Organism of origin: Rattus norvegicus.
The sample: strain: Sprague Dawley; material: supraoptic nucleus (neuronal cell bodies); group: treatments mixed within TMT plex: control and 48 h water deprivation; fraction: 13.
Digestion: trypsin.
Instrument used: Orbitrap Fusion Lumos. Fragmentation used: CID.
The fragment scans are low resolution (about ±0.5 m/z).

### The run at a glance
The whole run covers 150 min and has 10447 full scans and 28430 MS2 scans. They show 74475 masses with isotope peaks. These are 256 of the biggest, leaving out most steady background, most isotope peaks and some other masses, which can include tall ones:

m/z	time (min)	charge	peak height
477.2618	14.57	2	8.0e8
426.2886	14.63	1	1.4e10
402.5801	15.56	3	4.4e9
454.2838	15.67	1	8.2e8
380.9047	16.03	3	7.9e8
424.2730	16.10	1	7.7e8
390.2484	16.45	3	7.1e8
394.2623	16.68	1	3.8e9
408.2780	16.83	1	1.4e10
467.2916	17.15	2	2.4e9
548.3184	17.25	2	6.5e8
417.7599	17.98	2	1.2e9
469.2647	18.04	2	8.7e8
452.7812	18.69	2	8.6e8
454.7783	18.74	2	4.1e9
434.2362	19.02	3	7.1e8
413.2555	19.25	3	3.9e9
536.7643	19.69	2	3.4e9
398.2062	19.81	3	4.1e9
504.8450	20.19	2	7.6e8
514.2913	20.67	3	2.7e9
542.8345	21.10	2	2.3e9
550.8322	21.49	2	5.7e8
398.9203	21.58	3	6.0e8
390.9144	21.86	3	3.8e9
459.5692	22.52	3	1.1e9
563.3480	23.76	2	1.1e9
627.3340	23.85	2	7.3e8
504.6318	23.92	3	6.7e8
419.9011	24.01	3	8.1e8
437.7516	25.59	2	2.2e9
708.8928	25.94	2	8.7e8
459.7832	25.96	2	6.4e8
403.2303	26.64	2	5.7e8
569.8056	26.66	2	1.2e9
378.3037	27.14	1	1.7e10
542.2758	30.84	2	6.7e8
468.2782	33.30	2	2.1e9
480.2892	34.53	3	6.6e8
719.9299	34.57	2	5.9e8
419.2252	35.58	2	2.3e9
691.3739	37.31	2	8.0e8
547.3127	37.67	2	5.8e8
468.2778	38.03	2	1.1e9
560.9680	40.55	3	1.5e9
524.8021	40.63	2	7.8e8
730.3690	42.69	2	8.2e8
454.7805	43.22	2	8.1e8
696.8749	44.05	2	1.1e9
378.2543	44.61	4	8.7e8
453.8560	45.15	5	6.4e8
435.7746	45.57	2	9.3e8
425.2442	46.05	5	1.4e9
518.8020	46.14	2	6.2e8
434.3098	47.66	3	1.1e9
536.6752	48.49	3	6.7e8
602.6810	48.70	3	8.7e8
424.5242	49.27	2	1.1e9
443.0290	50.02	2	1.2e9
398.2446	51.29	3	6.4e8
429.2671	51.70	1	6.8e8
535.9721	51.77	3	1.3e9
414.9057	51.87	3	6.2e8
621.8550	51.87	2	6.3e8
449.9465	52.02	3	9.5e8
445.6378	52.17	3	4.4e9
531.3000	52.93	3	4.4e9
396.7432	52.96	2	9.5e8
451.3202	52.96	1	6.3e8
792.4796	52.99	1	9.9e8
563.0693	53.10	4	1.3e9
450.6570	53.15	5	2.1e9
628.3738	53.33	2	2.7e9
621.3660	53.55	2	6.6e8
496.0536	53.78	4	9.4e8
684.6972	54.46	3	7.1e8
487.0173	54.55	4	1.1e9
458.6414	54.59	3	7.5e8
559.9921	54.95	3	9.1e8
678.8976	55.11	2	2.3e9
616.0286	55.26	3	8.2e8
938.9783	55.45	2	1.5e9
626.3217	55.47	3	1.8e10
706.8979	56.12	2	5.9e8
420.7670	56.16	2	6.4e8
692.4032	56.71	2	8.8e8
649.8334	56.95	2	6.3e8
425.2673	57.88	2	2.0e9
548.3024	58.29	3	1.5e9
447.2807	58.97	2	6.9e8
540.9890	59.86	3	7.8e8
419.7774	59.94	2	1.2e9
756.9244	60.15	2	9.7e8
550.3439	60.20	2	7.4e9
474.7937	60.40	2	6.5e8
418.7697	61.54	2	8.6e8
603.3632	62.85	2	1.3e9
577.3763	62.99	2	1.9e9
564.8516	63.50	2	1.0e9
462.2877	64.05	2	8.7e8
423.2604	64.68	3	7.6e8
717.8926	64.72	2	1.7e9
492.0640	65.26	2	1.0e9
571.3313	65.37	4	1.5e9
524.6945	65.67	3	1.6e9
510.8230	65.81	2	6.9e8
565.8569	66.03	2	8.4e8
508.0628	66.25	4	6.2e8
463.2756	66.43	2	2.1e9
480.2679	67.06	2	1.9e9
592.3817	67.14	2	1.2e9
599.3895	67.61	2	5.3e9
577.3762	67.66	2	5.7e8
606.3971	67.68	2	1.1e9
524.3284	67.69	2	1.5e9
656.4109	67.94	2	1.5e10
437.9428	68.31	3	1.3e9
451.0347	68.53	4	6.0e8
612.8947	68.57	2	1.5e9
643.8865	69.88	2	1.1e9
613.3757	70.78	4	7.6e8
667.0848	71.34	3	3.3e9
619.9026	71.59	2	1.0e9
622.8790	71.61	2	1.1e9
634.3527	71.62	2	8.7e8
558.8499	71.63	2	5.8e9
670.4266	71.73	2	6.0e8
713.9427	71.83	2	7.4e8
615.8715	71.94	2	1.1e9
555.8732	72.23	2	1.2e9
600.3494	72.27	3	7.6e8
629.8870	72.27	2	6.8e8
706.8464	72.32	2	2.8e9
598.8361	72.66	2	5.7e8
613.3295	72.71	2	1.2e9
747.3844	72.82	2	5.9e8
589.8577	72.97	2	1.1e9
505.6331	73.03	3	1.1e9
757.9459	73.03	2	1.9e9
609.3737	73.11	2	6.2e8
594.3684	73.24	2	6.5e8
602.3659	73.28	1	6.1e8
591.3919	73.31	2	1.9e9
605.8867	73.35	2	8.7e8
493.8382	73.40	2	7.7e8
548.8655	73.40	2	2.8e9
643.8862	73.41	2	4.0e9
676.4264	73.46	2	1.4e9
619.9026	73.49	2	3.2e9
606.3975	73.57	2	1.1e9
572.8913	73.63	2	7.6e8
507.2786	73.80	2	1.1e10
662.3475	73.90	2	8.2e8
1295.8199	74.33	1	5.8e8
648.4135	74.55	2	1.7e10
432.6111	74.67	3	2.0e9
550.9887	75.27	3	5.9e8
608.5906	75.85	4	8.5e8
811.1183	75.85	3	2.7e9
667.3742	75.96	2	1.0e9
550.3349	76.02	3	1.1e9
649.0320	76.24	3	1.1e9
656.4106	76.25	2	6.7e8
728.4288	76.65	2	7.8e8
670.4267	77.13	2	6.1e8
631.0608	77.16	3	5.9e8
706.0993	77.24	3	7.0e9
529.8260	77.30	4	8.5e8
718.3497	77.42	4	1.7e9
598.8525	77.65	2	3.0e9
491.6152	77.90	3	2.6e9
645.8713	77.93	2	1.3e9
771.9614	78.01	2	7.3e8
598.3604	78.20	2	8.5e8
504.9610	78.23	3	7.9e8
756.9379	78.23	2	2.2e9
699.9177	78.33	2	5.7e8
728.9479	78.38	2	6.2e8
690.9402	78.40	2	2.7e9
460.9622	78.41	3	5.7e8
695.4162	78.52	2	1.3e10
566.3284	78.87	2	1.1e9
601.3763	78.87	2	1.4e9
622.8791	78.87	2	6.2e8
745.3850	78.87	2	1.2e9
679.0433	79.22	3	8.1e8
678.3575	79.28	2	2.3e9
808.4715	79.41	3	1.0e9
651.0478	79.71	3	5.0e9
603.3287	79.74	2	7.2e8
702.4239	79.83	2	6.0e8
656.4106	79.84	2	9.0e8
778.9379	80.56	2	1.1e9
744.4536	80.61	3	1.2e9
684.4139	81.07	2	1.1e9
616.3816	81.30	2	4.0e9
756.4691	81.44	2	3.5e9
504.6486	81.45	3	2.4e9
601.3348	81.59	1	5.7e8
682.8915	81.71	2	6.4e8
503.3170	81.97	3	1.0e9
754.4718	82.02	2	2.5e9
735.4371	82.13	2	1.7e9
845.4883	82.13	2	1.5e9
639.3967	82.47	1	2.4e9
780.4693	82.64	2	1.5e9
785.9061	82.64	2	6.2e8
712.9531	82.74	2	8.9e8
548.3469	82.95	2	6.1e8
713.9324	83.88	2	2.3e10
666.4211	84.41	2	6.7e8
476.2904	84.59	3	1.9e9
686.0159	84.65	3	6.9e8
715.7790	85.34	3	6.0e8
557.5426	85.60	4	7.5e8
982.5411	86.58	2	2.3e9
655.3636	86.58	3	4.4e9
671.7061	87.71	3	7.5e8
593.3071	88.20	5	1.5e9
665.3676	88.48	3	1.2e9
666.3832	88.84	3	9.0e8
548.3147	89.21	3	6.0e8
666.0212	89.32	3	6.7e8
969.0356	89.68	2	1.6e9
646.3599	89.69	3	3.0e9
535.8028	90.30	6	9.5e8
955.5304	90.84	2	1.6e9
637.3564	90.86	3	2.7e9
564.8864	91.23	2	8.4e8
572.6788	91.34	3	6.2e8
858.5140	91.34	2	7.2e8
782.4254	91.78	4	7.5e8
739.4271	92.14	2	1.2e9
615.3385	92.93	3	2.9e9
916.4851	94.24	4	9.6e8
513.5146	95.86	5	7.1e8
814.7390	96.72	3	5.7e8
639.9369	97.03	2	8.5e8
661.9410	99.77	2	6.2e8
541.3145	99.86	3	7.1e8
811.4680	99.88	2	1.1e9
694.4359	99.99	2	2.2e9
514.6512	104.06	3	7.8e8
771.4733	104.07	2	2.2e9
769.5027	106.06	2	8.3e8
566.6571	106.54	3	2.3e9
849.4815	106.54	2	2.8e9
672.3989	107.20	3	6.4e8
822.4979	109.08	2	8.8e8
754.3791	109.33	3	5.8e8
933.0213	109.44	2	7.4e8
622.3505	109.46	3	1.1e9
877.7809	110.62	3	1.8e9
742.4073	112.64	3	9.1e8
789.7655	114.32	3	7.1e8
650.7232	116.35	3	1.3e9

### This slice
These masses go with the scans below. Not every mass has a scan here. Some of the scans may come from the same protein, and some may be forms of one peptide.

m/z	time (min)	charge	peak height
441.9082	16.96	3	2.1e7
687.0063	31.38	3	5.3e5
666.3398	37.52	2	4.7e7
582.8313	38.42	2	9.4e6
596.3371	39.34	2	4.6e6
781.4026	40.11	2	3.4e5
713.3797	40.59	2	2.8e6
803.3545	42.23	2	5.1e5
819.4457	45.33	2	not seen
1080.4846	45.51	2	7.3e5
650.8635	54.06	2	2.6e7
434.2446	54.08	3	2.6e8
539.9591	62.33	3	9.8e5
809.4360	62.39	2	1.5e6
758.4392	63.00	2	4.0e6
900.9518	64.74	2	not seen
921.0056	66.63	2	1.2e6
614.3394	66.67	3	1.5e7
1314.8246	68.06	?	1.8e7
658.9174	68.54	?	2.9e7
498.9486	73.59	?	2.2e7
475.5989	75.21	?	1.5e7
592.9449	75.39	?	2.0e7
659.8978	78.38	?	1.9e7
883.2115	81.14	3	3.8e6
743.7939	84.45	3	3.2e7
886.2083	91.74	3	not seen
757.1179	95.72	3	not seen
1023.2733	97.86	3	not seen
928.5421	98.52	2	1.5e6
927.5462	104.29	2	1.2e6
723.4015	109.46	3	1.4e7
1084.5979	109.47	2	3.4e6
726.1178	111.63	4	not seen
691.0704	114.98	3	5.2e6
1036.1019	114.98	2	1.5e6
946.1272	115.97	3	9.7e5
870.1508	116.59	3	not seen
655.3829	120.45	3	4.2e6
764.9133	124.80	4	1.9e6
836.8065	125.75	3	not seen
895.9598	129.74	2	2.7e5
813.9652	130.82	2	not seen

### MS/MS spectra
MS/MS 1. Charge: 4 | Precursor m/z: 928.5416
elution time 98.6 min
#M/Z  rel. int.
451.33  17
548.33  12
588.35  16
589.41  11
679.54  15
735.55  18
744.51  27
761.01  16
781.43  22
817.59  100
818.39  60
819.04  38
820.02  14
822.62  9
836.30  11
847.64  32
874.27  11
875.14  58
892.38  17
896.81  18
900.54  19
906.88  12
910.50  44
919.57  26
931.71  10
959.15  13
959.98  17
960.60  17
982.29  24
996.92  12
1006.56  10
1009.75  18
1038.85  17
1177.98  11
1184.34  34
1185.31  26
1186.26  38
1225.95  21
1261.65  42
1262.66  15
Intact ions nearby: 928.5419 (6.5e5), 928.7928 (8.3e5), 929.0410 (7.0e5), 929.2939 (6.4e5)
Ranking:
- [TMTpro]-VK[TMTpro]ETQYYDILGVK[TMTpro]PSASPEEIK[TMTpro] [99%]
Source protein: DnaJ (Hsp40) homolog, subfamily A, member 4 (Dnaja4, Q4QR73)
Fragment assignments: 451.33 (y(1)); 679.54 (b(6)++); 761.01 (b(7)++); 817.59 (b(13)+++); 822.62 (y(4)); 847.64 (y(10)++); 875.14 (b(9)++); 919.57 (y(5)); 931.71 (b(10)++ or b(17)+++); 959.98 (b(11)++); 982.29 (y(13)++); 1006.56 (y(6)); 1009.75 (b(12)++); 1038.85 (y(14)++); 1177.98 (y(16)++); 1225.95 (b(13)++); 1261.65 (y(9)); 1262.66 (y(9) isotope)

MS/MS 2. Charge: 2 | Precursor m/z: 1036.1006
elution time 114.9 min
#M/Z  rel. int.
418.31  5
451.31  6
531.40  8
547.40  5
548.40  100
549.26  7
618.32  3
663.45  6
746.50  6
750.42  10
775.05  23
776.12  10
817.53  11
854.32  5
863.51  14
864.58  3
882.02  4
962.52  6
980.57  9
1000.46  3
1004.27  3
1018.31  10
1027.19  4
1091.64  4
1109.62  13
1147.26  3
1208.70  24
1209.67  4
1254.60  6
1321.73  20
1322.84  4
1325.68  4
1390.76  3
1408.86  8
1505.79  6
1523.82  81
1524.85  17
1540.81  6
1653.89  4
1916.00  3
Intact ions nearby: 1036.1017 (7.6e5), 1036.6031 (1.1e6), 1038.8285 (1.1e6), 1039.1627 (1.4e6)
Ranking:
- [TMTpro]-LISQAYEVLSDPK[TMTpro] [99%]
Source protein: DnaJ (Hsp40) homolog, subfamily A, member 4 (Dnaja4, Q4QR73)
Fragment assignments: 418.31 (b(1)); 451.31 (y(1)); 531.40 (b(2)); 548.40 (y(2)); 549.26 (y(2) isotope); 618.32 (b(3)); 663.45 (y(3)); 746.50 (b(4)); 750.42 (y(4)); 817.53 (b(5)); 863.51 (y(5)); 864.58 (y(5) isotope); 980.57 (b(6)); 1027.19 (precursor-H2O++); 1109.62 (b(7)); 1208.70 (b(8)); 1209.67 (b(8) isotope); 1254.60 (y(8)); 1321.73 (b(9)); 1322.84 (b(9) isotope); 1325.68 (y(9)); 1390.76 (b(10)-H2O); 1408.86 (b(10)); 1505.79 (b(11)-H2O); 1523.82 (b(11)); 1524.85 (b(11) isotope); 1540.81 (y(11)); 1653.89 (y(12))

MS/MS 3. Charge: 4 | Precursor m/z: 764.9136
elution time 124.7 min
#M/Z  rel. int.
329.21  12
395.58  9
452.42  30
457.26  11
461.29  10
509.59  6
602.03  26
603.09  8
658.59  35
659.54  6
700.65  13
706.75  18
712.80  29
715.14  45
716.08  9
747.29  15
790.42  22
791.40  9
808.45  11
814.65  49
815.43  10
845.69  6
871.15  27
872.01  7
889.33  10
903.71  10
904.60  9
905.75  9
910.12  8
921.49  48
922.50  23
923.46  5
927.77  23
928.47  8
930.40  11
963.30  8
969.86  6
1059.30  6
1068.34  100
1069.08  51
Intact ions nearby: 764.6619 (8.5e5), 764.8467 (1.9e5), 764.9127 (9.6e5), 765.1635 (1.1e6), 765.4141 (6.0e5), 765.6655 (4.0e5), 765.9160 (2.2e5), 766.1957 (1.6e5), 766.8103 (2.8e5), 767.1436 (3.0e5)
Ranking:
- [TMTpro]-SSLESIPLALLPAAAAGASTGEDTAGAGPR as its M+1 isotope [90%]
Source protein: Exocyst complex component 8 (Exoc8, O54924)
Fragment assignments: 329.21 (y(3)); 457.26 (y(5)); 461.29 (b(2)-H2O); 602.03 (b(9)++); 715.14 (b(11)++); 790.42 (b(5)-H2O); 791.40 (b(5)-H2O isotope); 808.45 (b(5)); 814.65 (y(19)++); 871.15 (y(20)++); 921.49 (b(6)); 922.50 (b(6) isotope); 927.77 (y(21)++); 930.40 (y(10)); 963.30 (y(22)++); 969.86 (b(18)++); 1059.30 (y(24)-H2O++); 1068.34 (y(24)++)

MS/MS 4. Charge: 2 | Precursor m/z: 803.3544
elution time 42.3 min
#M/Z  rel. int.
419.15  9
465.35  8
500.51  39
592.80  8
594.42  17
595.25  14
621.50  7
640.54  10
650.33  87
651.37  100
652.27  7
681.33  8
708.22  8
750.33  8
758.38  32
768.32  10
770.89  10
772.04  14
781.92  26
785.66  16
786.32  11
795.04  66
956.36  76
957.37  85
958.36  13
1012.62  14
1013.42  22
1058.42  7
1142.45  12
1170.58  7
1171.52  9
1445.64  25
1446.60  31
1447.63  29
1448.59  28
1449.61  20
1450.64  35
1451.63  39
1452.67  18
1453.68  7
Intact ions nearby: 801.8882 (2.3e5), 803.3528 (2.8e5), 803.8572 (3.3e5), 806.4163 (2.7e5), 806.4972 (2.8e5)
Ranking:
- [TMTpro]-C[Carbamidomethyl]ESC[Carbamidomethyl]DTLTC[Carbamidomethyl]R [99%]
Source protein: Transcription intermediary factor 1-beta (Trim28, O08629)
Fragment assignments: 419.15 (y(3)-NH3); 465.35 (b(1)); 594.42 (b(2)); 650.33 (y(5)); 681.33 (b(3)); 956.36 (b(5)); 1012.62 (y(8)); 1170.58 (b(7))

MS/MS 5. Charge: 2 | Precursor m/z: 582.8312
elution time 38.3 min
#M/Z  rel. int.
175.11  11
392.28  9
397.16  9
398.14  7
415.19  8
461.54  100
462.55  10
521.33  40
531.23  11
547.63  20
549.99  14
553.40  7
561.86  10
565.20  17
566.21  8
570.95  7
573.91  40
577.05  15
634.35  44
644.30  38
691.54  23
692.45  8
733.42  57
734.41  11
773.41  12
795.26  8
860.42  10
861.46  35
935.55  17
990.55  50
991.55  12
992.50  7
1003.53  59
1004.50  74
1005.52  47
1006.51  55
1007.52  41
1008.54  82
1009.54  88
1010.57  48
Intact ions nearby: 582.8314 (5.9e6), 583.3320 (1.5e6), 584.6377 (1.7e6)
Ranking:
- [TMTpro]-SEIVQER [99%]
Source protein: 25-hydroxycholesterol 7-alpha-hydroxylase (Cyp7b1, Q63688)
Fragment assignments: 175.11 (y(1)); 392.28 (b(1)); 415.19 (y(3)-NH3); 521.33 (b(2)); 531.23 (y(4)); 573.91 (precursor-H2O++); 634.35 (b(3)); 644.30 (y(5)); 733.42 (b(4)); 734.41 (b(4) isotope); 773.41 (y(6)); 861.46 (b(5)); 990.55 (b(6)); 991.55 (b(6) isotope)

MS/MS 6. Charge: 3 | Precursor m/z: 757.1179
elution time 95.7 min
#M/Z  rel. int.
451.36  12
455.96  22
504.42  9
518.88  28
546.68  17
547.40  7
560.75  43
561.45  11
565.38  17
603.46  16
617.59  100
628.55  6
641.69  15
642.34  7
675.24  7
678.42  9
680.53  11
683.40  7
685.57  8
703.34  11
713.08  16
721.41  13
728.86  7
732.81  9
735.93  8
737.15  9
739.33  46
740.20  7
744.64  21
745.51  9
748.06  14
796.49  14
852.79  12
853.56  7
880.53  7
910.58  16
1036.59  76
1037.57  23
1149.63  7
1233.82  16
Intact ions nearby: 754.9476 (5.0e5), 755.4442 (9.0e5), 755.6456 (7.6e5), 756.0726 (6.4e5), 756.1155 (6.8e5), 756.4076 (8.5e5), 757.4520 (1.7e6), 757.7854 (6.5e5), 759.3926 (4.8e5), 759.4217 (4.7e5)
Ranking:
- [TMTpro]-LQHINPLLPTC[Carbamidomethyl]LNK[TMTpro] [99%]
Source protein: Mini-chromosome maintenance complex-binding protein (Mcmbp, B1H268)
Fragment assignments: 451.36 (y(1)); 455.96 (b(5)++); 504.42 (b(6)++); 518.88 (y(6)++); 547.40 (y(2)-H2O); 560.75 (b(7)++); 565.38 (y(2)); 617.59 (b(8)++); 678.42 (y(3)); 680.53 (y(9)++); 683.40 (b(3)); 796.49 (b(4) or b(11)++); 910.58 (b(5)); 1036.59 (y(6)); 1037.57 (y(6) isotope); 1149.63 (y(7)); 1233.82 (b(8))

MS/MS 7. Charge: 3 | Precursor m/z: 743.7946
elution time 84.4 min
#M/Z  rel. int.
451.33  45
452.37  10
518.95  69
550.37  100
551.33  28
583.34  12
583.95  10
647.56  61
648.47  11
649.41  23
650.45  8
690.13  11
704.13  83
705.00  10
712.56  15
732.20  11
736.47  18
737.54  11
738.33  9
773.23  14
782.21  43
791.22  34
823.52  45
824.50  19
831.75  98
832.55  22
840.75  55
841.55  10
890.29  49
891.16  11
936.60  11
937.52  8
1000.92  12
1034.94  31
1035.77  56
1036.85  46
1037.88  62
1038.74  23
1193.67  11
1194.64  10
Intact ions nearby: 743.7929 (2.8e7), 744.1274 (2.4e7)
Ranking:
- [TMTpro]-K[TMTpro]LADEQLSSVVK[TMTpro] [99%]
Source protein: sn-1-specific diacylglycerol lipase ABHD11 (Abhd11, A0A8I6AS56)
Fragment assignments: 451.33 (y(1)); 452.37 (y(1) isotope); 518.95 (b(4)++); 550.37 (y(2)); 551.33 (y(2) isotope); 583.34 (b(5)++); 647.56 (b(6)++); 649.41 (y(3)); 650.45 (y(3) isotope); 704.13 (b(7)++); 736.47 (y(4)); 791.22 (b(9)++); 823.52 (y(5)); 824.50 (y(5) isotope); 840.75 (b(10)++); 890.29 (b(11)++); 936.60 (y(6)); 937.52 (y(6) isotope); 1193.67 (y(8)); 1194.64 (y(8) isotope)

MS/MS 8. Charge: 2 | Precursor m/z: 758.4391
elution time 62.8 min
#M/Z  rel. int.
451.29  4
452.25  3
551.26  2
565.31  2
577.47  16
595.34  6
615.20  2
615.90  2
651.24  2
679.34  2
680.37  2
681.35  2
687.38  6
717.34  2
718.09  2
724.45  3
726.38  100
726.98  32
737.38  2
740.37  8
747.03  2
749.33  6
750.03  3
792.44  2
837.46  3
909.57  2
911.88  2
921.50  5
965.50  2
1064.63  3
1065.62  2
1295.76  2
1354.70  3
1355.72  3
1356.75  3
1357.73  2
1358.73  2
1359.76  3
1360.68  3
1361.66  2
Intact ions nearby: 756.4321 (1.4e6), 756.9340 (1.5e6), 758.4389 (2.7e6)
Ranking:
- [TMTpro]-M[Oxidation]VQLEGSK[TMTpro] [99%]
Source protein: 6-phosphogluconate dehydrogenase, decarboxylating (Pgd, P85968)
Fragment assignments: 451.29 (y(1)); 452.25 (b(1)); 551.26 (b(2)); 577.47 (y(3)-H2O); 595.34 (y(3)); 679.34 (b(3)); 724.45 (y(4)); 749.33 (precursor-H2O++); 792.44 (b(4)); 837.46 (y(5)); 921.50 (b(5)); 1064.63 (y(7))

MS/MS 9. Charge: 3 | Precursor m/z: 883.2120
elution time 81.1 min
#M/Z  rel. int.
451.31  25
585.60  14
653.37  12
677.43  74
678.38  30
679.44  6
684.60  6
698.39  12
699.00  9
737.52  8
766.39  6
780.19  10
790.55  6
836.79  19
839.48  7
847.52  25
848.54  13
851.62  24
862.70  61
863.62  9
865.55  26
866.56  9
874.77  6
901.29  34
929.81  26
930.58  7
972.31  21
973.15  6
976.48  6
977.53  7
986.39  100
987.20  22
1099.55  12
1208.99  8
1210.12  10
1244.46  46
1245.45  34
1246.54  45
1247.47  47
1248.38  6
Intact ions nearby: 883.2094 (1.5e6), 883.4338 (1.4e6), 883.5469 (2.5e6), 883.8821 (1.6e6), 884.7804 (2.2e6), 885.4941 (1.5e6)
Ranking:
- [TMTpro]-K[TMTpro]K[TMTpro]PEYLEGLPEK[TMTpro] [99%]
Source protein: Glutathione S-transferase Mu 2 (Gstm2, P08010)
Fragment assignments: 451.31 (y(1)); 585.60 (b(2)++); 677.43 (y(3)); 678.38 (y(3) isotope); 698.39 (b(4)++); 737.52 (b(1)); 780.19 (b(5)++); 790.55 (y(4)); 836.79 (b(6)++); 847.52 (y(5)); 848.54 (y(5) isotope); 901.29 (b(7)++); 929.81 (b(8)++); 976.48 (y(6)); 986.39 (b(9)++); 1099.55 (b(11)++)

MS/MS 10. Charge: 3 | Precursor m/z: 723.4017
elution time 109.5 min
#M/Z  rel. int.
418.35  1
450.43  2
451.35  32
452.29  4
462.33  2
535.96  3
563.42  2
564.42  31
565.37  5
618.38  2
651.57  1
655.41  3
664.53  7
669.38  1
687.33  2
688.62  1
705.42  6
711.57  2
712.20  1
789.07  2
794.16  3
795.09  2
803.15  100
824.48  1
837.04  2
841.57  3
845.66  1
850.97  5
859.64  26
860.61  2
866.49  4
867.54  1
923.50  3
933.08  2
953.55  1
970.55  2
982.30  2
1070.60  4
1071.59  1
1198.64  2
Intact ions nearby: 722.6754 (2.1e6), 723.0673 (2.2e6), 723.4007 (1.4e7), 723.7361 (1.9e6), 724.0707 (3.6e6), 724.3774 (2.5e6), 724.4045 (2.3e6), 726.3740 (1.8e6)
Ranking:
- [TMTpro]-IAETFGFQENYIK[TMTpro] [99%]
Source protein: Negative regulator of ubiquitin-like proteins 1 (Nub1, A0ABK0LZ87)
Fragment assignments: 451.35 (y(1)); 452.29 (y(1) isotope); 535.96 (b(7)++); 564.42 (y(2)); 565.37 (y(2) isotope); 655.41 (b(9)-H2O++); 664.53 (b(9)++); 803.15 (b(11)++); 841.57 (y(4)); 859.64 (b(12)++); 866.49 (b(5)); 867.54 (b(5) isotope); 923.50 (b(6)); 1070.60 (b(7)); 1071.59 (b(7) isotope); 1198.64 (b(8))

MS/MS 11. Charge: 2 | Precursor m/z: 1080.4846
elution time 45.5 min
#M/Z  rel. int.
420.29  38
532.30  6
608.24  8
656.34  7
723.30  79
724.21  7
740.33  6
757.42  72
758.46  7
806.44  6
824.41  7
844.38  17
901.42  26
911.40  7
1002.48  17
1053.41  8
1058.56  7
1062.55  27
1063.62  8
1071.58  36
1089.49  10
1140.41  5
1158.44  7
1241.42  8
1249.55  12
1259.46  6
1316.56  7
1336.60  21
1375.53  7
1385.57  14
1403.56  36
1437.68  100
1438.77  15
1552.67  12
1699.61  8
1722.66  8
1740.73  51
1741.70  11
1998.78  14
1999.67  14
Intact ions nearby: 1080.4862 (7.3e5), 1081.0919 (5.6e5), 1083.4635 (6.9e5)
Ranking:
- [TMTpro]-DGMDTSC[Carbamidomethyl]STGSPGAATANR [99%]
Source protein: Sphingosine 1-phosphate receptor 5 (S1pr5, Q9JKM5)
Fragment assignments: 420.29 (b(1)); 532.30 (y(5)); 608.24 (b(3)); 723.30 (b(4)); 724.21 (b(4) isotope); 740.33 (y(8)-NH3); 757.42 (y(8)); 758.46 (y(8) isotope); 806.44 (b(5)-H2O); 824.41 (b(5)); 844.38 (y(9)); 901.42 (y(10)); 911.40 (b(6)); 1002.48 (y(11)); 1053.41 (b(7)-H2O); 1071.58 (precursor-H2O++); 1089.49 (y(12)); 1140.41 (b(8)-H2O); 1158.44 (b(8)); 1241.42 (b(9)-H2O); 1249.55 (y(13)); 1259.46 (b(9)); 1316.56 (b(10)); 1336.60 (y(14)); 1375.53 (a(11)); 1385.57 (b(11)-H2O); 1403.56 (b(11)); 1437.68 (y(15)); 1438.77 (y(15) isotope); 1552.67 (y(16)); 1699.61 (b(15)); 1722.66 (y(18)-H2O); 1740.73 (y(18)); 1741.70 (y(18) isotope)

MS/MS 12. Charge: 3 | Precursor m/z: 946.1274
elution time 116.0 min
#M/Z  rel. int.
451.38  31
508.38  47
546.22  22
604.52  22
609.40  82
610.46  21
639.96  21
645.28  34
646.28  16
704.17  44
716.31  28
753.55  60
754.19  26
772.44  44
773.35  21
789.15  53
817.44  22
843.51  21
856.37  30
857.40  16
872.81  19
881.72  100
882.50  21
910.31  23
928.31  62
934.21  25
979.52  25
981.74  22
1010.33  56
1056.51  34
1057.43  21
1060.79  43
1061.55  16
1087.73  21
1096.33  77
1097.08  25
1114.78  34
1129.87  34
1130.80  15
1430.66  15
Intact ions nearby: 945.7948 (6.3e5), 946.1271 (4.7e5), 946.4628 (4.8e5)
Ranking: no peptide assigned

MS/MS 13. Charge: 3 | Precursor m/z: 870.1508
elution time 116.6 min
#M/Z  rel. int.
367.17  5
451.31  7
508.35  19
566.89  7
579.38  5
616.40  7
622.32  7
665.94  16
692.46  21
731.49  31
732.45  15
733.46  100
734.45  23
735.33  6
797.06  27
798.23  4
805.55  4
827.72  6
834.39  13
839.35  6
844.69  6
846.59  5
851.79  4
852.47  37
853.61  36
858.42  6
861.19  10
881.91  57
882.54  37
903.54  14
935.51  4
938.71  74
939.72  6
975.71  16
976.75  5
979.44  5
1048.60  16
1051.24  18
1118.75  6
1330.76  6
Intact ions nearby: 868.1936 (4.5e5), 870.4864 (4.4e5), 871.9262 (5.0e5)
Ranking:
- [TMTpro]-K[TMTpro]DC[Trioxidation]EVVMMIGLPGAGK[TMTpro] [85%]
- anything else [15%]
Source protein: Heterogeneous nuclear ribonucleoprotein U (Hnrnpu, Q6IMY8)
Fragment assignments: 367.17 (y(5)++); 451.31 (y(1)); 508.35 (y(2)); 566.89 (b(4)++); 579.38 (y(3)); 616.40 (b(5)++); 665.94 (b(6)++); 731.49 (b(7)++); 733.46 (y(5)); 734.45 (y(5) isotope); 797.06 (b(8)++); 834.39 (b(2)-H2O); 846.59 (y(6)); 852.47 (b(2)); 881.91 (b(10)++); 903.54 (y(7)); 938.71 (b(11)++); 1051.24 (b(14)++); 1330.76 (b(6))

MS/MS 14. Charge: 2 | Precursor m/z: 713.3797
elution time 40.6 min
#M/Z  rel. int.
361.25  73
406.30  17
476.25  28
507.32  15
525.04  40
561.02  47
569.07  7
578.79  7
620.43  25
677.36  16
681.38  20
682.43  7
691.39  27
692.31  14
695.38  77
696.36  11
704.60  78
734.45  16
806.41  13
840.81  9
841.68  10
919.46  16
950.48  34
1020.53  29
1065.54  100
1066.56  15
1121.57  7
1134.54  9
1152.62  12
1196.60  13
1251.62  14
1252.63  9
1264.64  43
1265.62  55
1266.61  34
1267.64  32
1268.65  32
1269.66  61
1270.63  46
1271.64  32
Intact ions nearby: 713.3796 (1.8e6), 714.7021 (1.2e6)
Ranking:
- [TMTpro]-TTINSEDSVR [99%]
Source protein: HEAT repeat containing 5A (Heatr5a, A0ABK0LG41)
Fragment assignments: 361.25 (y(3)); 406.30 (b(1)); 476.25 (y(4)); 507.32 (b(2)); 620.43 (b(3)); 692.31 (y(6)); 704.60 (precursor-H2O++); 734.45 (b(4)); 806.41 (y(7)); 919.46 (y(8)); 950.48 (b(6)); 1020.53 (y(9)); 1065.54 (b(7)); 1066.56 (b(7) isotope); 1134.54 (b(8)-H2O); 1152.62 (b(8)); 1251.62 (b(9)); 1252.63 (b(9) isotope)

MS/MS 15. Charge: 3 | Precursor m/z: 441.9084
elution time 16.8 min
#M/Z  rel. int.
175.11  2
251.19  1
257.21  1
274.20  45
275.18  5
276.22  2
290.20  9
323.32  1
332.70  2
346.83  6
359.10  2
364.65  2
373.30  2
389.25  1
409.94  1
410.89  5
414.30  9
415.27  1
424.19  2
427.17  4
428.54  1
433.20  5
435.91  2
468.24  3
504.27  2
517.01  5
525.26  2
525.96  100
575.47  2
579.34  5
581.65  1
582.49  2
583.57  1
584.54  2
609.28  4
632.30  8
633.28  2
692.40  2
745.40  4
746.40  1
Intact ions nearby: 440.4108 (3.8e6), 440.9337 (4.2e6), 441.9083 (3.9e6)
Ranking:
- [TMTpro]-HHLQDDVR [99%]
Source protein: Prostaglandin E synthase 2 (Ptges2, D4AE56)
Fragment assignments: 274.20 (y(2)); 290.20 (b(2)++); 346.83 (b(3)++); 410.89 (b(4)++); 414.30 (a(1)); 468.24 (b(5)++); 504.27 (y(4)); 525.96 (b(6)++); 579.34 (b(2)); 632.30 (y(5)); 633.28 (y(5) isotope); 745.40 (y(6)); 746.40 (y(6) isotope)

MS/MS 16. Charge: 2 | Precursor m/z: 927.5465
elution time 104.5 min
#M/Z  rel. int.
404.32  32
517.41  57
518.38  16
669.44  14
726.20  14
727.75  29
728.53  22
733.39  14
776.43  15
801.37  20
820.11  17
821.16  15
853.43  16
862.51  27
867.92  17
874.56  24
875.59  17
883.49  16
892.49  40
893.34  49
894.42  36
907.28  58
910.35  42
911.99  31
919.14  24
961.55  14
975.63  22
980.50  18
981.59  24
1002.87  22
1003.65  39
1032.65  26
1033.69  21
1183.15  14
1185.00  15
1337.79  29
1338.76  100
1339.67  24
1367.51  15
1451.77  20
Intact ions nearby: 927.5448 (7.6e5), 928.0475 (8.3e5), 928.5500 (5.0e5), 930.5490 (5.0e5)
Ranking:
- [TMTpro]-VIPLFSPQC[Carbamidomethyl]GK[TMTpro] [98%]
Source protein: Alcohol dehydrogenase 1 (Adh1, P06757)
Fragment assignments: 404.32 (b(1)); 517.41 (b(2)); 518.38 (b(2) isotope); 669.44 (y(9)++); 726.20 (y(10)++); 874.56 (b(5)); 875.59 (b(5) isotope); 893.34 (y(5)); 894.42 (y(5) isotope); 961.55 (b(6)); 980.50 (y(6)); 1337.79 (y(9))

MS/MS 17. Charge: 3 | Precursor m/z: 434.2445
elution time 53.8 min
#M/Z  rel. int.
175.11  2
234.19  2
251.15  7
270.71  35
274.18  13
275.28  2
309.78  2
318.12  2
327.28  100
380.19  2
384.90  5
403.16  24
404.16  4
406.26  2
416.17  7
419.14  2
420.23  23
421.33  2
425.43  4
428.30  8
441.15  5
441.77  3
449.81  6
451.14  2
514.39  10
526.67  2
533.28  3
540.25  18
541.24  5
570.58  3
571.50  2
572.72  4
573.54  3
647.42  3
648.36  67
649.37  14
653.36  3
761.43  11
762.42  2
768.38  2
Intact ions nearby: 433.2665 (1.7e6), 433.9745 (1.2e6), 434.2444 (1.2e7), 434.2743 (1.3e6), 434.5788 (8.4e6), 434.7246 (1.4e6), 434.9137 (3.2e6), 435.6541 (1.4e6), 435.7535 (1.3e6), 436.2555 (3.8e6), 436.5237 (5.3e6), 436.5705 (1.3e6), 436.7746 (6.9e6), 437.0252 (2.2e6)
Ranking:
- [TMTpro]-DIDIHEVR [99%]
Source protein: Heterogeneous nuclear ribonucleoprotein U (Hnrnpu, Q6IMY8)
Fragment assignments: 175.11 (y(1)); 270.71 (y(4)++); 274.18 (y(2)); 327.28 (y(5)++); 384.90 (y(6)++); 403.16 (y(3)); 404.16 (y(3) isotope); 420.23 (b(1)); 421.33 (b(1) isotope); 449.81 (b(5)++); 514.39 (b(6)++); 533.28 (b(2)); 540.25 (y(4)); 541.24 (y(4) isotope); 648.36 (b(3)); 649.37 (b(3) isotope); 653.36 (y(5)); 761.43 (b(4)); 762.42 (b(4) isotope); 768.38 (y(6))

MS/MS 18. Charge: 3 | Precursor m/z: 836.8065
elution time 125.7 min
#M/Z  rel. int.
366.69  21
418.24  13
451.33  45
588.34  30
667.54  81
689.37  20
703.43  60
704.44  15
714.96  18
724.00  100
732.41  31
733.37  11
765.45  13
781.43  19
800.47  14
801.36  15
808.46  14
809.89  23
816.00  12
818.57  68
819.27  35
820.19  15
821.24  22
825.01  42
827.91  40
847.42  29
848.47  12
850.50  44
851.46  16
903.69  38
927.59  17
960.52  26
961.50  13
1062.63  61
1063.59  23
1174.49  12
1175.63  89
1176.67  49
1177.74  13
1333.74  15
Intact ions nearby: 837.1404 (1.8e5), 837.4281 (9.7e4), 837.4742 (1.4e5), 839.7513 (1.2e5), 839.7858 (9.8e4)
Ranking:
- [TMTpro]-LGLDFPN[Deamidated]LPYLIDGSHK[TMTpro] [99%]
Source protein: Glutathione S-transferase Mu 2 (Gstm2, P08010) (or a close relative)
Fragment assignments: 366.69 (y(4)++); 418.24 (b(1)); 451.33 (y(1)); 588.34 (y(2) or b(3)); 667.54 (y(9)++); 703.43 (b(4)); 704.44 (b(4) isotope); 714.96 (y(10)-H2O++); 724.00 (y(10)++); 732.41 (y(4)); 733.37 (y(4) isotope); 781.43 (y(11)++); 847.42 (y(5)); 848.47 (y(5) isotope); 850.50 (b(5)); 851.46 (b(5) isotope); 903.69 (y(13)++); 960.52 (y(6)); 961.50 (y(6) isotope); 1062.63 (b(7)); 1063.59 (b(7) isotope); 1175.63 (b(8)); 1176.67 (b(8) isotope); 1333.74 (y(9))

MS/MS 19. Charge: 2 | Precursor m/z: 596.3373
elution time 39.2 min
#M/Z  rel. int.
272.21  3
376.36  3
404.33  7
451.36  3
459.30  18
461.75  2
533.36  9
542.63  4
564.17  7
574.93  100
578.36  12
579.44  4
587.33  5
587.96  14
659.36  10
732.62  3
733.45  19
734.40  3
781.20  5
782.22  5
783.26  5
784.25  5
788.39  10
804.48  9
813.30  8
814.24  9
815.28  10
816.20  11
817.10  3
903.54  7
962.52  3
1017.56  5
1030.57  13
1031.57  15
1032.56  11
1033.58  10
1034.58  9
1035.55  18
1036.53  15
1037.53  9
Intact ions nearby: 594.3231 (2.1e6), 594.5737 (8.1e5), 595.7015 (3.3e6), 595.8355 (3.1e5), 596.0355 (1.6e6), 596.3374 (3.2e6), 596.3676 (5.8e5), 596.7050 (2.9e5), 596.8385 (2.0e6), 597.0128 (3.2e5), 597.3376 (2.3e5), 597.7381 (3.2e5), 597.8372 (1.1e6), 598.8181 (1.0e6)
Ranking:
- [TMTpro]-VEAEAVNR [99%]
Source protein: Dihydropyrimidinase-related protein 2 (Dpysl2, P47942)
Fragment assignments: 272.21 (y(2)-NH3); 376.36 (a(1)); 404.33 (b(1)); 459.30 (y(4)); 533.36 (b(2)); 659.36 (y(6)); 733.45 (b(4)); 734.40 (b(4) isotope); 788.39 (y(7)); 804.48 (b(5)); 903.54 (b(6)); 1017.56 (b(7))

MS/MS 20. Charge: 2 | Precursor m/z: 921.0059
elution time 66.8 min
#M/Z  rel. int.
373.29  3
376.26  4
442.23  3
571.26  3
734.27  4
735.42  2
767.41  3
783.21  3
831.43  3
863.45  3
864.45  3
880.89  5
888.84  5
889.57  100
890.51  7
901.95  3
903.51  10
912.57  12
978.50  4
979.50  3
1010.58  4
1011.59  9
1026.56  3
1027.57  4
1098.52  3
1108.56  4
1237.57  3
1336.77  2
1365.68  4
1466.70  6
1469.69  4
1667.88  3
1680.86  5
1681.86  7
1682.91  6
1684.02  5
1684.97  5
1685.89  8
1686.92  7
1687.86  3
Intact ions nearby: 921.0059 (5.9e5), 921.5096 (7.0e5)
Ranking:
- [TMTpro]-HEM[Oxidation]LPANLIQAQR [90%]
Source protein: 6-phosphogluconate dehydrogenase, decarboxylating (Pgd, P85968)
Fragment assignments: 442.23 (b(1)); 571.26 (b(2)); 831.43 (b(4)); 1010.58 (y(9))

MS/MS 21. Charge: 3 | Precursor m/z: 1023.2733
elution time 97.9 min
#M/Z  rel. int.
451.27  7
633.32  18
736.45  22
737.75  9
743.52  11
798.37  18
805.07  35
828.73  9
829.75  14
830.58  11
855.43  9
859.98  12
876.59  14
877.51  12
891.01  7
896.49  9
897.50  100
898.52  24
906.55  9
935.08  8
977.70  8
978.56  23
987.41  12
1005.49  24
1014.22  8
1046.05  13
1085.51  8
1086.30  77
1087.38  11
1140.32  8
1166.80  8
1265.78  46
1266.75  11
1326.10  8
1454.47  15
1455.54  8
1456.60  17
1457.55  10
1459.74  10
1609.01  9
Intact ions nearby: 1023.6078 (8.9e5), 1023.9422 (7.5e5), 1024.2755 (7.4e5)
Ranking:
- [TMTpro]-VSSGYVPPPVATPFVPK[TMTpro]PSTK[TMTpro] [90%]
Source protein: Zyxin (Zyx, D4A7U1)
Fragment assignments: 451.27 (y(1)); 633.32 (y(6)++); 736.45 (y(4)); 798.37 (b(5)); 805.07 (y(9)++); 855.43 (y(10)++); 859.98 (y(19)+++); 891.01 (y(11)++); 897.50 (b(6)); 898.52 (b(6) isotope); 1086.30 (y(15)++); 1166.80 (b(17)++); 1265.78 (y(6)); 1266.75 (y(6) isotope); 1459.74 (b(12)); 1609.01 (y(9))

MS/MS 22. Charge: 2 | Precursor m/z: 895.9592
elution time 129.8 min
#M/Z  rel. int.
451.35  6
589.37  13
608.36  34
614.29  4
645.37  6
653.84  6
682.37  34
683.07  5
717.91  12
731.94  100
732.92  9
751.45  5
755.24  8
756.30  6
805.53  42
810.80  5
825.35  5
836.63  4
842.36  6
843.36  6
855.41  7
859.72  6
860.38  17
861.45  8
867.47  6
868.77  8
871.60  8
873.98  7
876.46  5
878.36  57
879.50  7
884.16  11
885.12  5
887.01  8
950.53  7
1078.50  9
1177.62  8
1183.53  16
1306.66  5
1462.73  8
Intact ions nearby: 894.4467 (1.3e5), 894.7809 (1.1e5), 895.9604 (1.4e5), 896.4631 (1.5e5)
Ranking:
- [TMTpro]-GFVPNMQVEGVFY [90%]
Source protein: RNA-splicing ligase RtcB homolog (Rtcb, Q6AYT3)
Fragment assignments: 608.36 (b(3)); 614.29 (y(5)); 887.01 (precursor-H2O++); 950.53 (b(6)); 1078.50 (b(7)); 1177.62 (b(8)); 1183.53 (y(10)); 1306.66 (b(9)); 1462.73 (b(11))

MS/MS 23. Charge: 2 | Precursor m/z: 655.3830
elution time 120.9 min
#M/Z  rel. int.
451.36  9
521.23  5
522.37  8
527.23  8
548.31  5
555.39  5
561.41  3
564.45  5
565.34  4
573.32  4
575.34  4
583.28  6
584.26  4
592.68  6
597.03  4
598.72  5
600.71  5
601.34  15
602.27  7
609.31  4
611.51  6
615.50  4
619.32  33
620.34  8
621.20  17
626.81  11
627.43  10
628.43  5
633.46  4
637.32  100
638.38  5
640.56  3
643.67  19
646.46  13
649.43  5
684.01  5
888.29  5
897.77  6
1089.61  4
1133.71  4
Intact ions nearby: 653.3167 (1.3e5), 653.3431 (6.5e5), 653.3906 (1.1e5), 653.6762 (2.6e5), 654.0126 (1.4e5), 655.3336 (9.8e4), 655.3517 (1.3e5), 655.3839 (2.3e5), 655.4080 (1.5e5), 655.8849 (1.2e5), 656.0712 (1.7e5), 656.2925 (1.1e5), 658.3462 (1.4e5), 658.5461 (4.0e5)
Ranking: not identified

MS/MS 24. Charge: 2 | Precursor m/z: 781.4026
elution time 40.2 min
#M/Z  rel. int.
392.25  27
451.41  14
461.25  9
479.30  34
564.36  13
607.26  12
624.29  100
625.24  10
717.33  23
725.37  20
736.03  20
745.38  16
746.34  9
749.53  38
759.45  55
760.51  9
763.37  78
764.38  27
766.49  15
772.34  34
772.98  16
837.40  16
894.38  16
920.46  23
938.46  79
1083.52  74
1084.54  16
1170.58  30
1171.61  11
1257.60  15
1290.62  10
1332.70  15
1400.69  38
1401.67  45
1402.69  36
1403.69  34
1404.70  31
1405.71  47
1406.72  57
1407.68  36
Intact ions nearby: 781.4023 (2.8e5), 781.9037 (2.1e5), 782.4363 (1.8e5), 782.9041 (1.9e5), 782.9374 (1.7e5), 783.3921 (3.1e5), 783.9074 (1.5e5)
Ranking:
- [TMTpro]-SSPC[Carbamidomethyl]TTPPSAPR [99%]
Source protein: Ephrin type-B receptor 4 (Ephb4, M0RDA4)
Fragment assignments: 392.25 (b(1)); 451.41 (a(2)); 461.25 (b(2)-H2O); 479.30 (b(2)); 607.26 (y(6)-NH3); 624.29 (y(6)); 625.24 (y(6) isotope); 725.37 (y(7)); 772.34 (precursor-H2O++); 837.40 (b(5)); 920.46 (b(6)-H2O); 938.46 (b(6)); 1083.52 (y(10)); 1084.54 (y(10) isotope); 1170.58 (y(11)); 1171.61 (y(11) isotope); 1290.62 (b(10))

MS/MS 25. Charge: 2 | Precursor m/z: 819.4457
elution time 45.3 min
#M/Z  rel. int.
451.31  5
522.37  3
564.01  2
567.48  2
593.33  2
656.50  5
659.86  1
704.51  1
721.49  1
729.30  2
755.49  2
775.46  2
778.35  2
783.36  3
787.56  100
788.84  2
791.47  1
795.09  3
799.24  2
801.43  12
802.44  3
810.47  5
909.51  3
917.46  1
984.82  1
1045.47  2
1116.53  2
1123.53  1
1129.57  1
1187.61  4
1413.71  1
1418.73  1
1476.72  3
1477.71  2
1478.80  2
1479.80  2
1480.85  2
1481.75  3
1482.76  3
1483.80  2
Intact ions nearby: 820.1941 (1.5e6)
Ranking:
- [TMTpro]-GM[Oxidation]GYSTQAAK[TMTpro] [90%]
Source protein: Negative regulator of ubiquitin-like proteins 1 (Nub1, A0ABK0LZ87)
Fragment assignments: 451.31 (y(1)); 522.37 (y(2)); 593.33 (y(3)); 721.49 (y(4)); 729.30 (b(4)); 810.47 (precursor-H2O++); 909.51 (y(6)); 917.46 (b(6)); 1045.47 (b(7)); 1116.53 (b(8)); 1187.61 (b(9))

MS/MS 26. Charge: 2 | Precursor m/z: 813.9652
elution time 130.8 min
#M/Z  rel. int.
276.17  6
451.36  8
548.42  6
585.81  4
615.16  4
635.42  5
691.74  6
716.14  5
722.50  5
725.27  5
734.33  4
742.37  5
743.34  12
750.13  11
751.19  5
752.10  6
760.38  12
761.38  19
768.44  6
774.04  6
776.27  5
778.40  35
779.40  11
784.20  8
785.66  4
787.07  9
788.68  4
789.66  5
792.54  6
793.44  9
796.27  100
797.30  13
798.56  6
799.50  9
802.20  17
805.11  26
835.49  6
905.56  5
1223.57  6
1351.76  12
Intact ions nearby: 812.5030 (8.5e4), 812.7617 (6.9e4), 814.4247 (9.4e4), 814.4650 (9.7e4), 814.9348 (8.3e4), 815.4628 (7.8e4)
Ranking:
- [TMTpro]-VFQLISLMDTR [90%]
Source protein: RAN binding protein 17 (Ranbp17, A0ABK0L397)
Fragment assignments: 276.17 (y(2)); 635.42 (y(5)); 722.50 (y(6)); 792.54 (b(4)); 805.11 (precursor-H2O++); 835.49 (y(7)); 905.56 (b(5)); 1223.57 (y(10)); 1351.76 (b(9))

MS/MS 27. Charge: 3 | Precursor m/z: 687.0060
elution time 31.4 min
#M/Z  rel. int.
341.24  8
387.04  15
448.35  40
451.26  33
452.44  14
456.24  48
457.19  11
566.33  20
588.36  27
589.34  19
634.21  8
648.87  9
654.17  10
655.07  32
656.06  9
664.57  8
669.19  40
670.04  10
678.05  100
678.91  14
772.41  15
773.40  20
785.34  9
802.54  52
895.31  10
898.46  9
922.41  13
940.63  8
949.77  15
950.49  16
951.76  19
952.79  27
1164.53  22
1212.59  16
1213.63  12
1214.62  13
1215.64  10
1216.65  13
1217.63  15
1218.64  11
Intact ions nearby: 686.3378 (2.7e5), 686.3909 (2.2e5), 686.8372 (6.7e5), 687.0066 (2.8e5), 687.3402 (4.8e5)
Ranking:
- [TMTpro]-AEEETAGGDGRPEPSPR [90%]
Source protein: Pro-opiomelanocortin (Pomc, P01194)
Fragment assignments: 341.24 (y(3)-H2O); 448.35 (y(8)++); 456.24 (y(4)); 457.19 (y(4) isotope); 634.21 (b(3)); 648.87 (y(13)++); 802.54 (b(13)++); 895.31 (y(8)); 1164.53 (b(9))

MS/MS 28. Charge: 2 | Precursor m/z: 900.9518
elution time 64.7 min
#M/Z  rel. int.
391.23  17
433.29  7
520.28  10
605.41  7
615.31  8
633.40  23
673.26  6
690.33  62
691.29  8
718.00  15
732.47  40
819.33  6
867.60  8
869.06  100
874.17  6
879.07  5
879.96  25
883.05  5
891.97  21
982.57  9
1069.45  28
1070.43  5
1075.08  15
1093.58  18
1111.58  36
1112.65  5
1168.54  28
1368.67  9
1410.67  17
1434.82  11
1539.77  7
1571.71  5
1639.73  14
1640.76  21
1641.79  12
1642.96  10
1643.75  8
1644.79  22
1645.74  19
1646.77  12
Ranking:
- [TMTpro]-GASIVYSEPSDESR [99%]
Source protein: Serine racemase (Srr, Q76EQ0)
Fragment assignments: 391.23 (y(3)); 433.29 (b(2)); 520.28 (b(3)); 605.41 (a(4)); 615.31 (b(4)-H2O); 633.40 (b(4)); 673.26 (y(6)-NH3); 690.33 (y(6)); 691.29 (y(6) isotope); 732.47 (b(5)); 819.33 (y(7)); 867.60 (a(6)); 891.97 (precursor-H2O++); 982.57 (b(7)); 1069.45 (y(9)); 1070.43 (y(9) isotope); 1093.58 (b(8)-H2O); 1111.58 (b(8)); 1112.65 (b(8) isotope); 1168.54 (y(10)); 1368.67 (y(12)); 1410.67 (b(11)); 1539.77 (b(12))

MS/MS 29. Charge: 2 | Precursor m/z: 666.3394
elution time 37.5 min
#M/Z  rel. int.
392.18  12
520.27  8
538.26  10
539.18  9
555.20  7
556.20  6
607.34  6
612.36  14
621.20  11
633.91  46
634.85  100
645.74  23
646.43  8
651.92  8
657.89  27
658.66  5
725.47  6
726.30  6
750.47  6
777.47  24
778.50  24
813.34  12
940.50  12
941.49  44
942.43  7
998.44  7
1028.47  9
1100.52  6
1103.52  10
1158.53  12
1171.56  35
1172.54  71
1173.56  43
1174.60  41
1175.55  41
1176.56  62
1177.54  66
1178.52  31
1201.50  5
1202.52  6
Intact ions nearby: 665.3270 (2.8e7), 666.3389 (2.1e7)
Ranking:
- [TMTpro]-SQSGIYGC[Carbamidomethyl]R [90%]
Source protein: Basal cell adhesion molecule (Bcam, Q9ESS6)
Fragment assignments: 392.18 (y(3) or b(1)); 520.27 (b(2)); 538.26 (y(4)-NH3); 555.20 (y(4)); 607.34 (b(3)); 646.43 (b(4)-H2O); 725.47 (y(6)); 777.47 (b(5)); 940.50 (b(6) or y(8))

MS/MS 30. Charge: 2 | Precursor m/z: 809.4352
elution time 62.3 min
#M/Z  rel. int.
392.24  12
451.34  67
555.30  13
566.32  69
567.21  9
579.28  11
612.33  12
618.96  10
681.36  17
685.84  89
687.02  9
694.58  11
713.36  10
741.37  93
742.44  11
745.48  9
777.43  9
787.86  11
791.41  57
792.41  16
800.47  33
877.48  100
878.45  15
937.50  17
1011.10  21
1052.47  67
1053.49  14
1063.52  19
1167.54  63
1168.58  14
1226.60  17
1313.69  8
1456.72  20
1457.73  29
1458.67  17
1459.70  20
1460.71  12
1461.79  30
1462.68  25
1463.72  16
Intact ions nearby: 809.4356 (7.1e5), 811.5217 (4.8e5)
Ranking:
- [TMTpro]-SYGEPVDDK[TMTpro] [99%]
Source protein: Dynamin-1-like protein (Dnm1l, O35303)
Fragment assignments: 392.24 (b(1)); 451.34 (y(1)); 555.30 (b(2)); 566.32 (y(2)); 567.21 (y(2) isotope); 612.33 (b(3)); 681.36 (y(3)); 713.36 (a(4)); 741.37 (b(4)); 742.44 (b(4) isotope); 800.47 (precursor-H2O++); 877.48 (y(5)); 878.45 (y(5) isotope); 937.50 (b(6)); 1052.47 (b(7)); 1053.49 (b(7) isotope); 1063.52 (y(7)); 1167.54 (b(8)); 1168.58 (b(8) isotope); 1226.60 (y(8))

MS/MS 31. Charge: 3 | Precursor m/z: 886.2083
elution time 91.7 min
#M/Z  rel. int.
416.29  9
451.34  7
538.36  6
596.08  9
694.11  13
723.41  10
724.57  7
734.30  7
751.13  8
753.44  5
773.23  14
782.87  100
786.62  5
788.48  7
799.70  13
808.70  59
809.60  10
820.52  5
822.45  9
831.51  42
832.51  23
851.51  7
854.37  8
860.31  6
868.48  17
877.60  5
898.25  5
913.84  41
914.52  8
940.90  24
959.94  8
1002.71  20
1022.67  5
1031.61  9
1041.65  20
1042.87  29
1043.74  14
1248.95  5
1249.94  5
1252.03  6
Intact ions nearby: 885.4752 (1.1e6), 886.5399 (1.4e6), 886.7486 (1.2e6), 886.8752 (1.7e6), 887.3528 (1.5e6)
Ranking:
- [TMTpro]-PSTK[TMTpro]PAPVGTAPLPPWK[TMTpro] [99%]
Source protein: Zyxin (Zyx, D4A7U1)
Fragment assignments: 416.29 (y(4)++); 451.34 (y(1)); 596.08 (b(6)++); 694.11 (b(8)++); 773.23 (b(10)++); 799.70 (b(11)-H2O++); 808.70 (b(11)++); 831.51 (y(4)); 832.51 (y(4) isotope); 913.84 (b(13)++); 1022.67 (b(4)); 1041.65 (y(6))

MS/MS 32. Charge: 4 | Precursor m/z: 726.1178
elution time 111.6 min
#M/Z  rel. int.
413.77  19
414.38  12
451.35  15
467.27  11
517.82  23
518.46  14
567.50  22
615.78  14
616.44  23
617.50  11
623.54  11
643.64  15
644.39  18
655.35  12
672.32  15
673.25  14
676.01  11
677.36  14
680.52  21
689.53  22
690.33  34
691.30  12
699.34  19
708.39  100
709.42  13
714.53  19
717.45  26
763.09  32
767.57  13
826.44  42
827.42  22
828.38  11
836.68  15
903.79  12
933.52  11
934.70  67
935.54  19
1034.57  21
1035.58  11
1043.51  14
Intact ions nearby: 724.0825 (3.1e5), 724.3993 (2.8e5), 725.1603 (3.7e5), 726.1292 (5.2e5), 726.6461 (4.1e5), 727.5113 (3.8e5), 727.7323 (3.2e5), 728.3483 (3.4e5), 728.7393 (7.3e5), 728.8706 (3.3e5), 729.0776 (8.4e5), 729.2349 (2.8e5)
Ranking:
- [TMTpro]-LDLSAETPVFPGN[Deamidated]GDEQPLTENPR [75%]
- anything else [25%]
Source protein: Pro-opiomelanocortin (Pomc, P01194), if the peptide is right
Fragment assignments: 616.44 (y(5)); 617.50 (y(5) isotope); 714.53 (y(13)++); 763.09 (y(14)++); 826.44 (y(7)); 827.42 (y(7) isotope); 836.68 (y(15)++); 933.52 (b(6)); 934.70 (y(17)++); 1034.57 (b(7)); 1035.58 (b(7) isotope)

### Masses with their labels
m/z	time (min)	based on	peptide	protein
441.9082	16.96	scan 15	[TMTpro]-HHLQDDVR	Ptges2
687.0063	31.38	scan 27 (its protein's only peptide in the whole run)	[TMTpro]-AEEETAGGDGRPEPSPR	Pomc (rests on one peptide)
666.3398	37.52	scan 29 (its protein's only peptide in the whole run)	[TMTpro]-SQSGIYGC[Carbamidomethyl]R	Bcam (rests on one peptide)
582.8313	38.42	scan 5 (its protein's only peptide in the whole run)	[TMTpro]-SEIVQER	Cyp7b1 (rests on one peptide)
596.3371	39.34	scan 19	[TMTpro]-VEAEAVNR	Dpysl2
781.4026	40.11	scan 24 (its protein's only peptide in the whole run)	[TMTpro]-SSPC[Carbamidomethyl]TTPPSAPR	Ephb4 (rests on one peptide)
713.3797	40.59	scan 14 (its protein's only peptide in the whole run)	[TMTpro]-TTINSEDSVR	Heatr5a (rests on one peptide)
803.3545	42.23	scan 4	[TMTpro]-C[Carbamidomethyl]ESC[Carbamidomethyl]DTLTC[Carbamidomethyl]R	Trim28
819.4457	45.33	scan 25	[TMTpro]-GM[Oxidation]GYSTQAAK[TMTpro]	Nub1
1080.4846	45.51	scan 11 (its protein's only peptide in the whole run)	[TMTpro]-DGMDTSC[Carbamidomethyl]STGSPGAATANR	S1pr5 (rests on one peptide)
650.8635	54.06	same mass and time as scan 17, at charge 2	[TMTpro]-DIDIHEVR	Hnrnpu
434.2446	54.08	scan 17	[TMTpro]-DIDIHEVR	Hnrnpu
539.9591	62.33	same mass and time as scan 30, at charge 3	[TMTpro]-SYGEPVDDK[TMTpro]	Dnm1l
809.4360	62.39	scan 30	[TMTpro]-SYGEPVDDK[TMTpro]	Dnm1l
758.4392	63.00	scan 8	[TMTpro]-M[Oxidation]VQLEGSK[TMTpro]	Pgd
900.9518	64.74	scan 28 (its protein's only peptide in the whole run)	[TMTpro]-GASIVYSEPSDESR	Srr (rests on one peptide)
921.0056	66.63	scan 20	[TMTpro]-HEM[Oxidation]LPANLIQAQR	Pgd
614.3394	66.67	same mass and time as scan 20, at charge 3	[TMTpro]-HEM[Oxidation]LPANLIQAQR	Pgd
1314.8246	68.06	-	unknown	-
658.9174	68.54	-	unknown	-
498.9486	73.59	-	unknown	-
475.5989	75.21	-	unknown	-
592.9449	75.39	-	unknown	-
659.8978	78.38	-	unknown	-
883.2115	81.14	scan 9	[TMTpro]-K[TMTpro]K[TMTpro]PEYLEGLPEK[TMTpro]	Gstm2
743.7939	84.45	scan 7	[TMTpro]-K[TMTpro]LADEQLSSVVK[TMTpro]	Abhd11
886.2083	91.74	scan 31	[TMTpro]-PSTK[TMTpro]PAPVGTAPLPPWK[TMTpro]	Zyx
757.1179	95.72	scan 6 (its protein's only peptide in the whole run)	[TMTpro]-LQHINPLLPTC[Carbamidomethyl]LNK[TMTpro]	Mcmbp (rests on one peptide)
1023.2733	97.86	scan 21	[TMTpro]-VSSGYVPPPVATPFVPK[TMTpro]PSTK[TMTpro]	Zyx
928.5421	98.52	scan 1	[TMTpro]-VK[TMTpro]ETQYYDILGVK[TMTpro]PSASPEEIK[TMTpro]	Dnaja4
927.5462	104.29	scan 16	[TMTpro]-VIPLFSPQC[Carbamidomethyl]GK[TMTpro]	Adh1
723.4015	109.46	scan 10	[TMTpro]-IAETFGFQENYIK[TMTpro]	Nub1
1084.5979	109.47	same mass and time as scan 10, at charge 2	[TMTpro]-IAETFGFQENYIK[TMTpro]	Nub1
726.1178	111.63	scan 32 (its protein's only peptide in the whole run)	[TMTpro]-LDLSAETPVFPGN[Deamidated]GDEQPLTENPR (uncertain)	Pomc, if the peptide is right (rests on one peptide)
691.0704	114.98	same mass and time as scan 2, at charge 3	[TMTpro]-LISQAYEVLSDPK[TMTpro]	Dnaja4
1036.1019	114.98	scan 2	[TMTpro]-LISQAYEVLSDPK[TMTpro]	Dnaja4
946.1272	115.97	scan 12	unknown	-
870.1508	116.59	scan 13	[TMTpro]-K[TMTpro]DC[Trioxidation]EVVMMIGLPGAGK[TMTpro]	Hnrnpu
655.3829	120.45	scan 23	unknown	-
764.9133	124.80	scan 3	[TMTpro]-SSLESIPLALLPAAAAGASTGEDTAGAGPR as its M+1 isotope	Exoc8
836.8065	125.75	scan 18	[TMTpro]-LGLDFPN[Deamidated]LPYLIDGSHK[TMTpro]	Gstm2 (or a close relative)
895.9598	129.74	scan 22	[TMTpro]-GFVPNMQVEGVFY	Rtcb
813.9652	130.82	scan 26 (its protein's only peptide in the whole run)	[TMTpro]-VFQLISLMDTR	Ranbp17 (rests on one peptide)

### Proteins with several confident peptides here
- Scans 1 and 2: 2 peptides of DnaJ (Hsp40) homolog, subfamily A, member 4 (Dnaja4, Q4QR73). These scans cover residues 160-181 and 205-217 of its 555 residues.
- Scans 8 and 20: 2 peptides of 6-phosphogluconate dehydrogenase, decarboxylating (Pgd, P85968). These scans cover residues 309-316 and 435-447 of its 483 residues.
- Scans 9 and 18: 2 peptides of Glutathione S-transferase Mu 2 (Gstm2, P08010). These scans cover residues 53-69 and 123-134 of its 218 residues. 1 of the peptides could also come from a close relative.
- Scans 10 and 25: 2 peptides of Negative regulator of ubiquitin-like proteins 1 (Nub1, A0ABK0LZ87). These scans cover residues 124-136 and 447-456 of its 621 residues.
- Scans 13 and 17: 2 peptides of Heterogeneous nuclear ribonucleoprotein U (Hnrnpu, Q6IMY8). These scans cover residues 327-334 and 469-484 of its 798 residues.
- Scans 21 and 31: 2 peptides of Zyxin (Zyx, D4A7U1). These scans cover residues 272-305 of its 667 residues.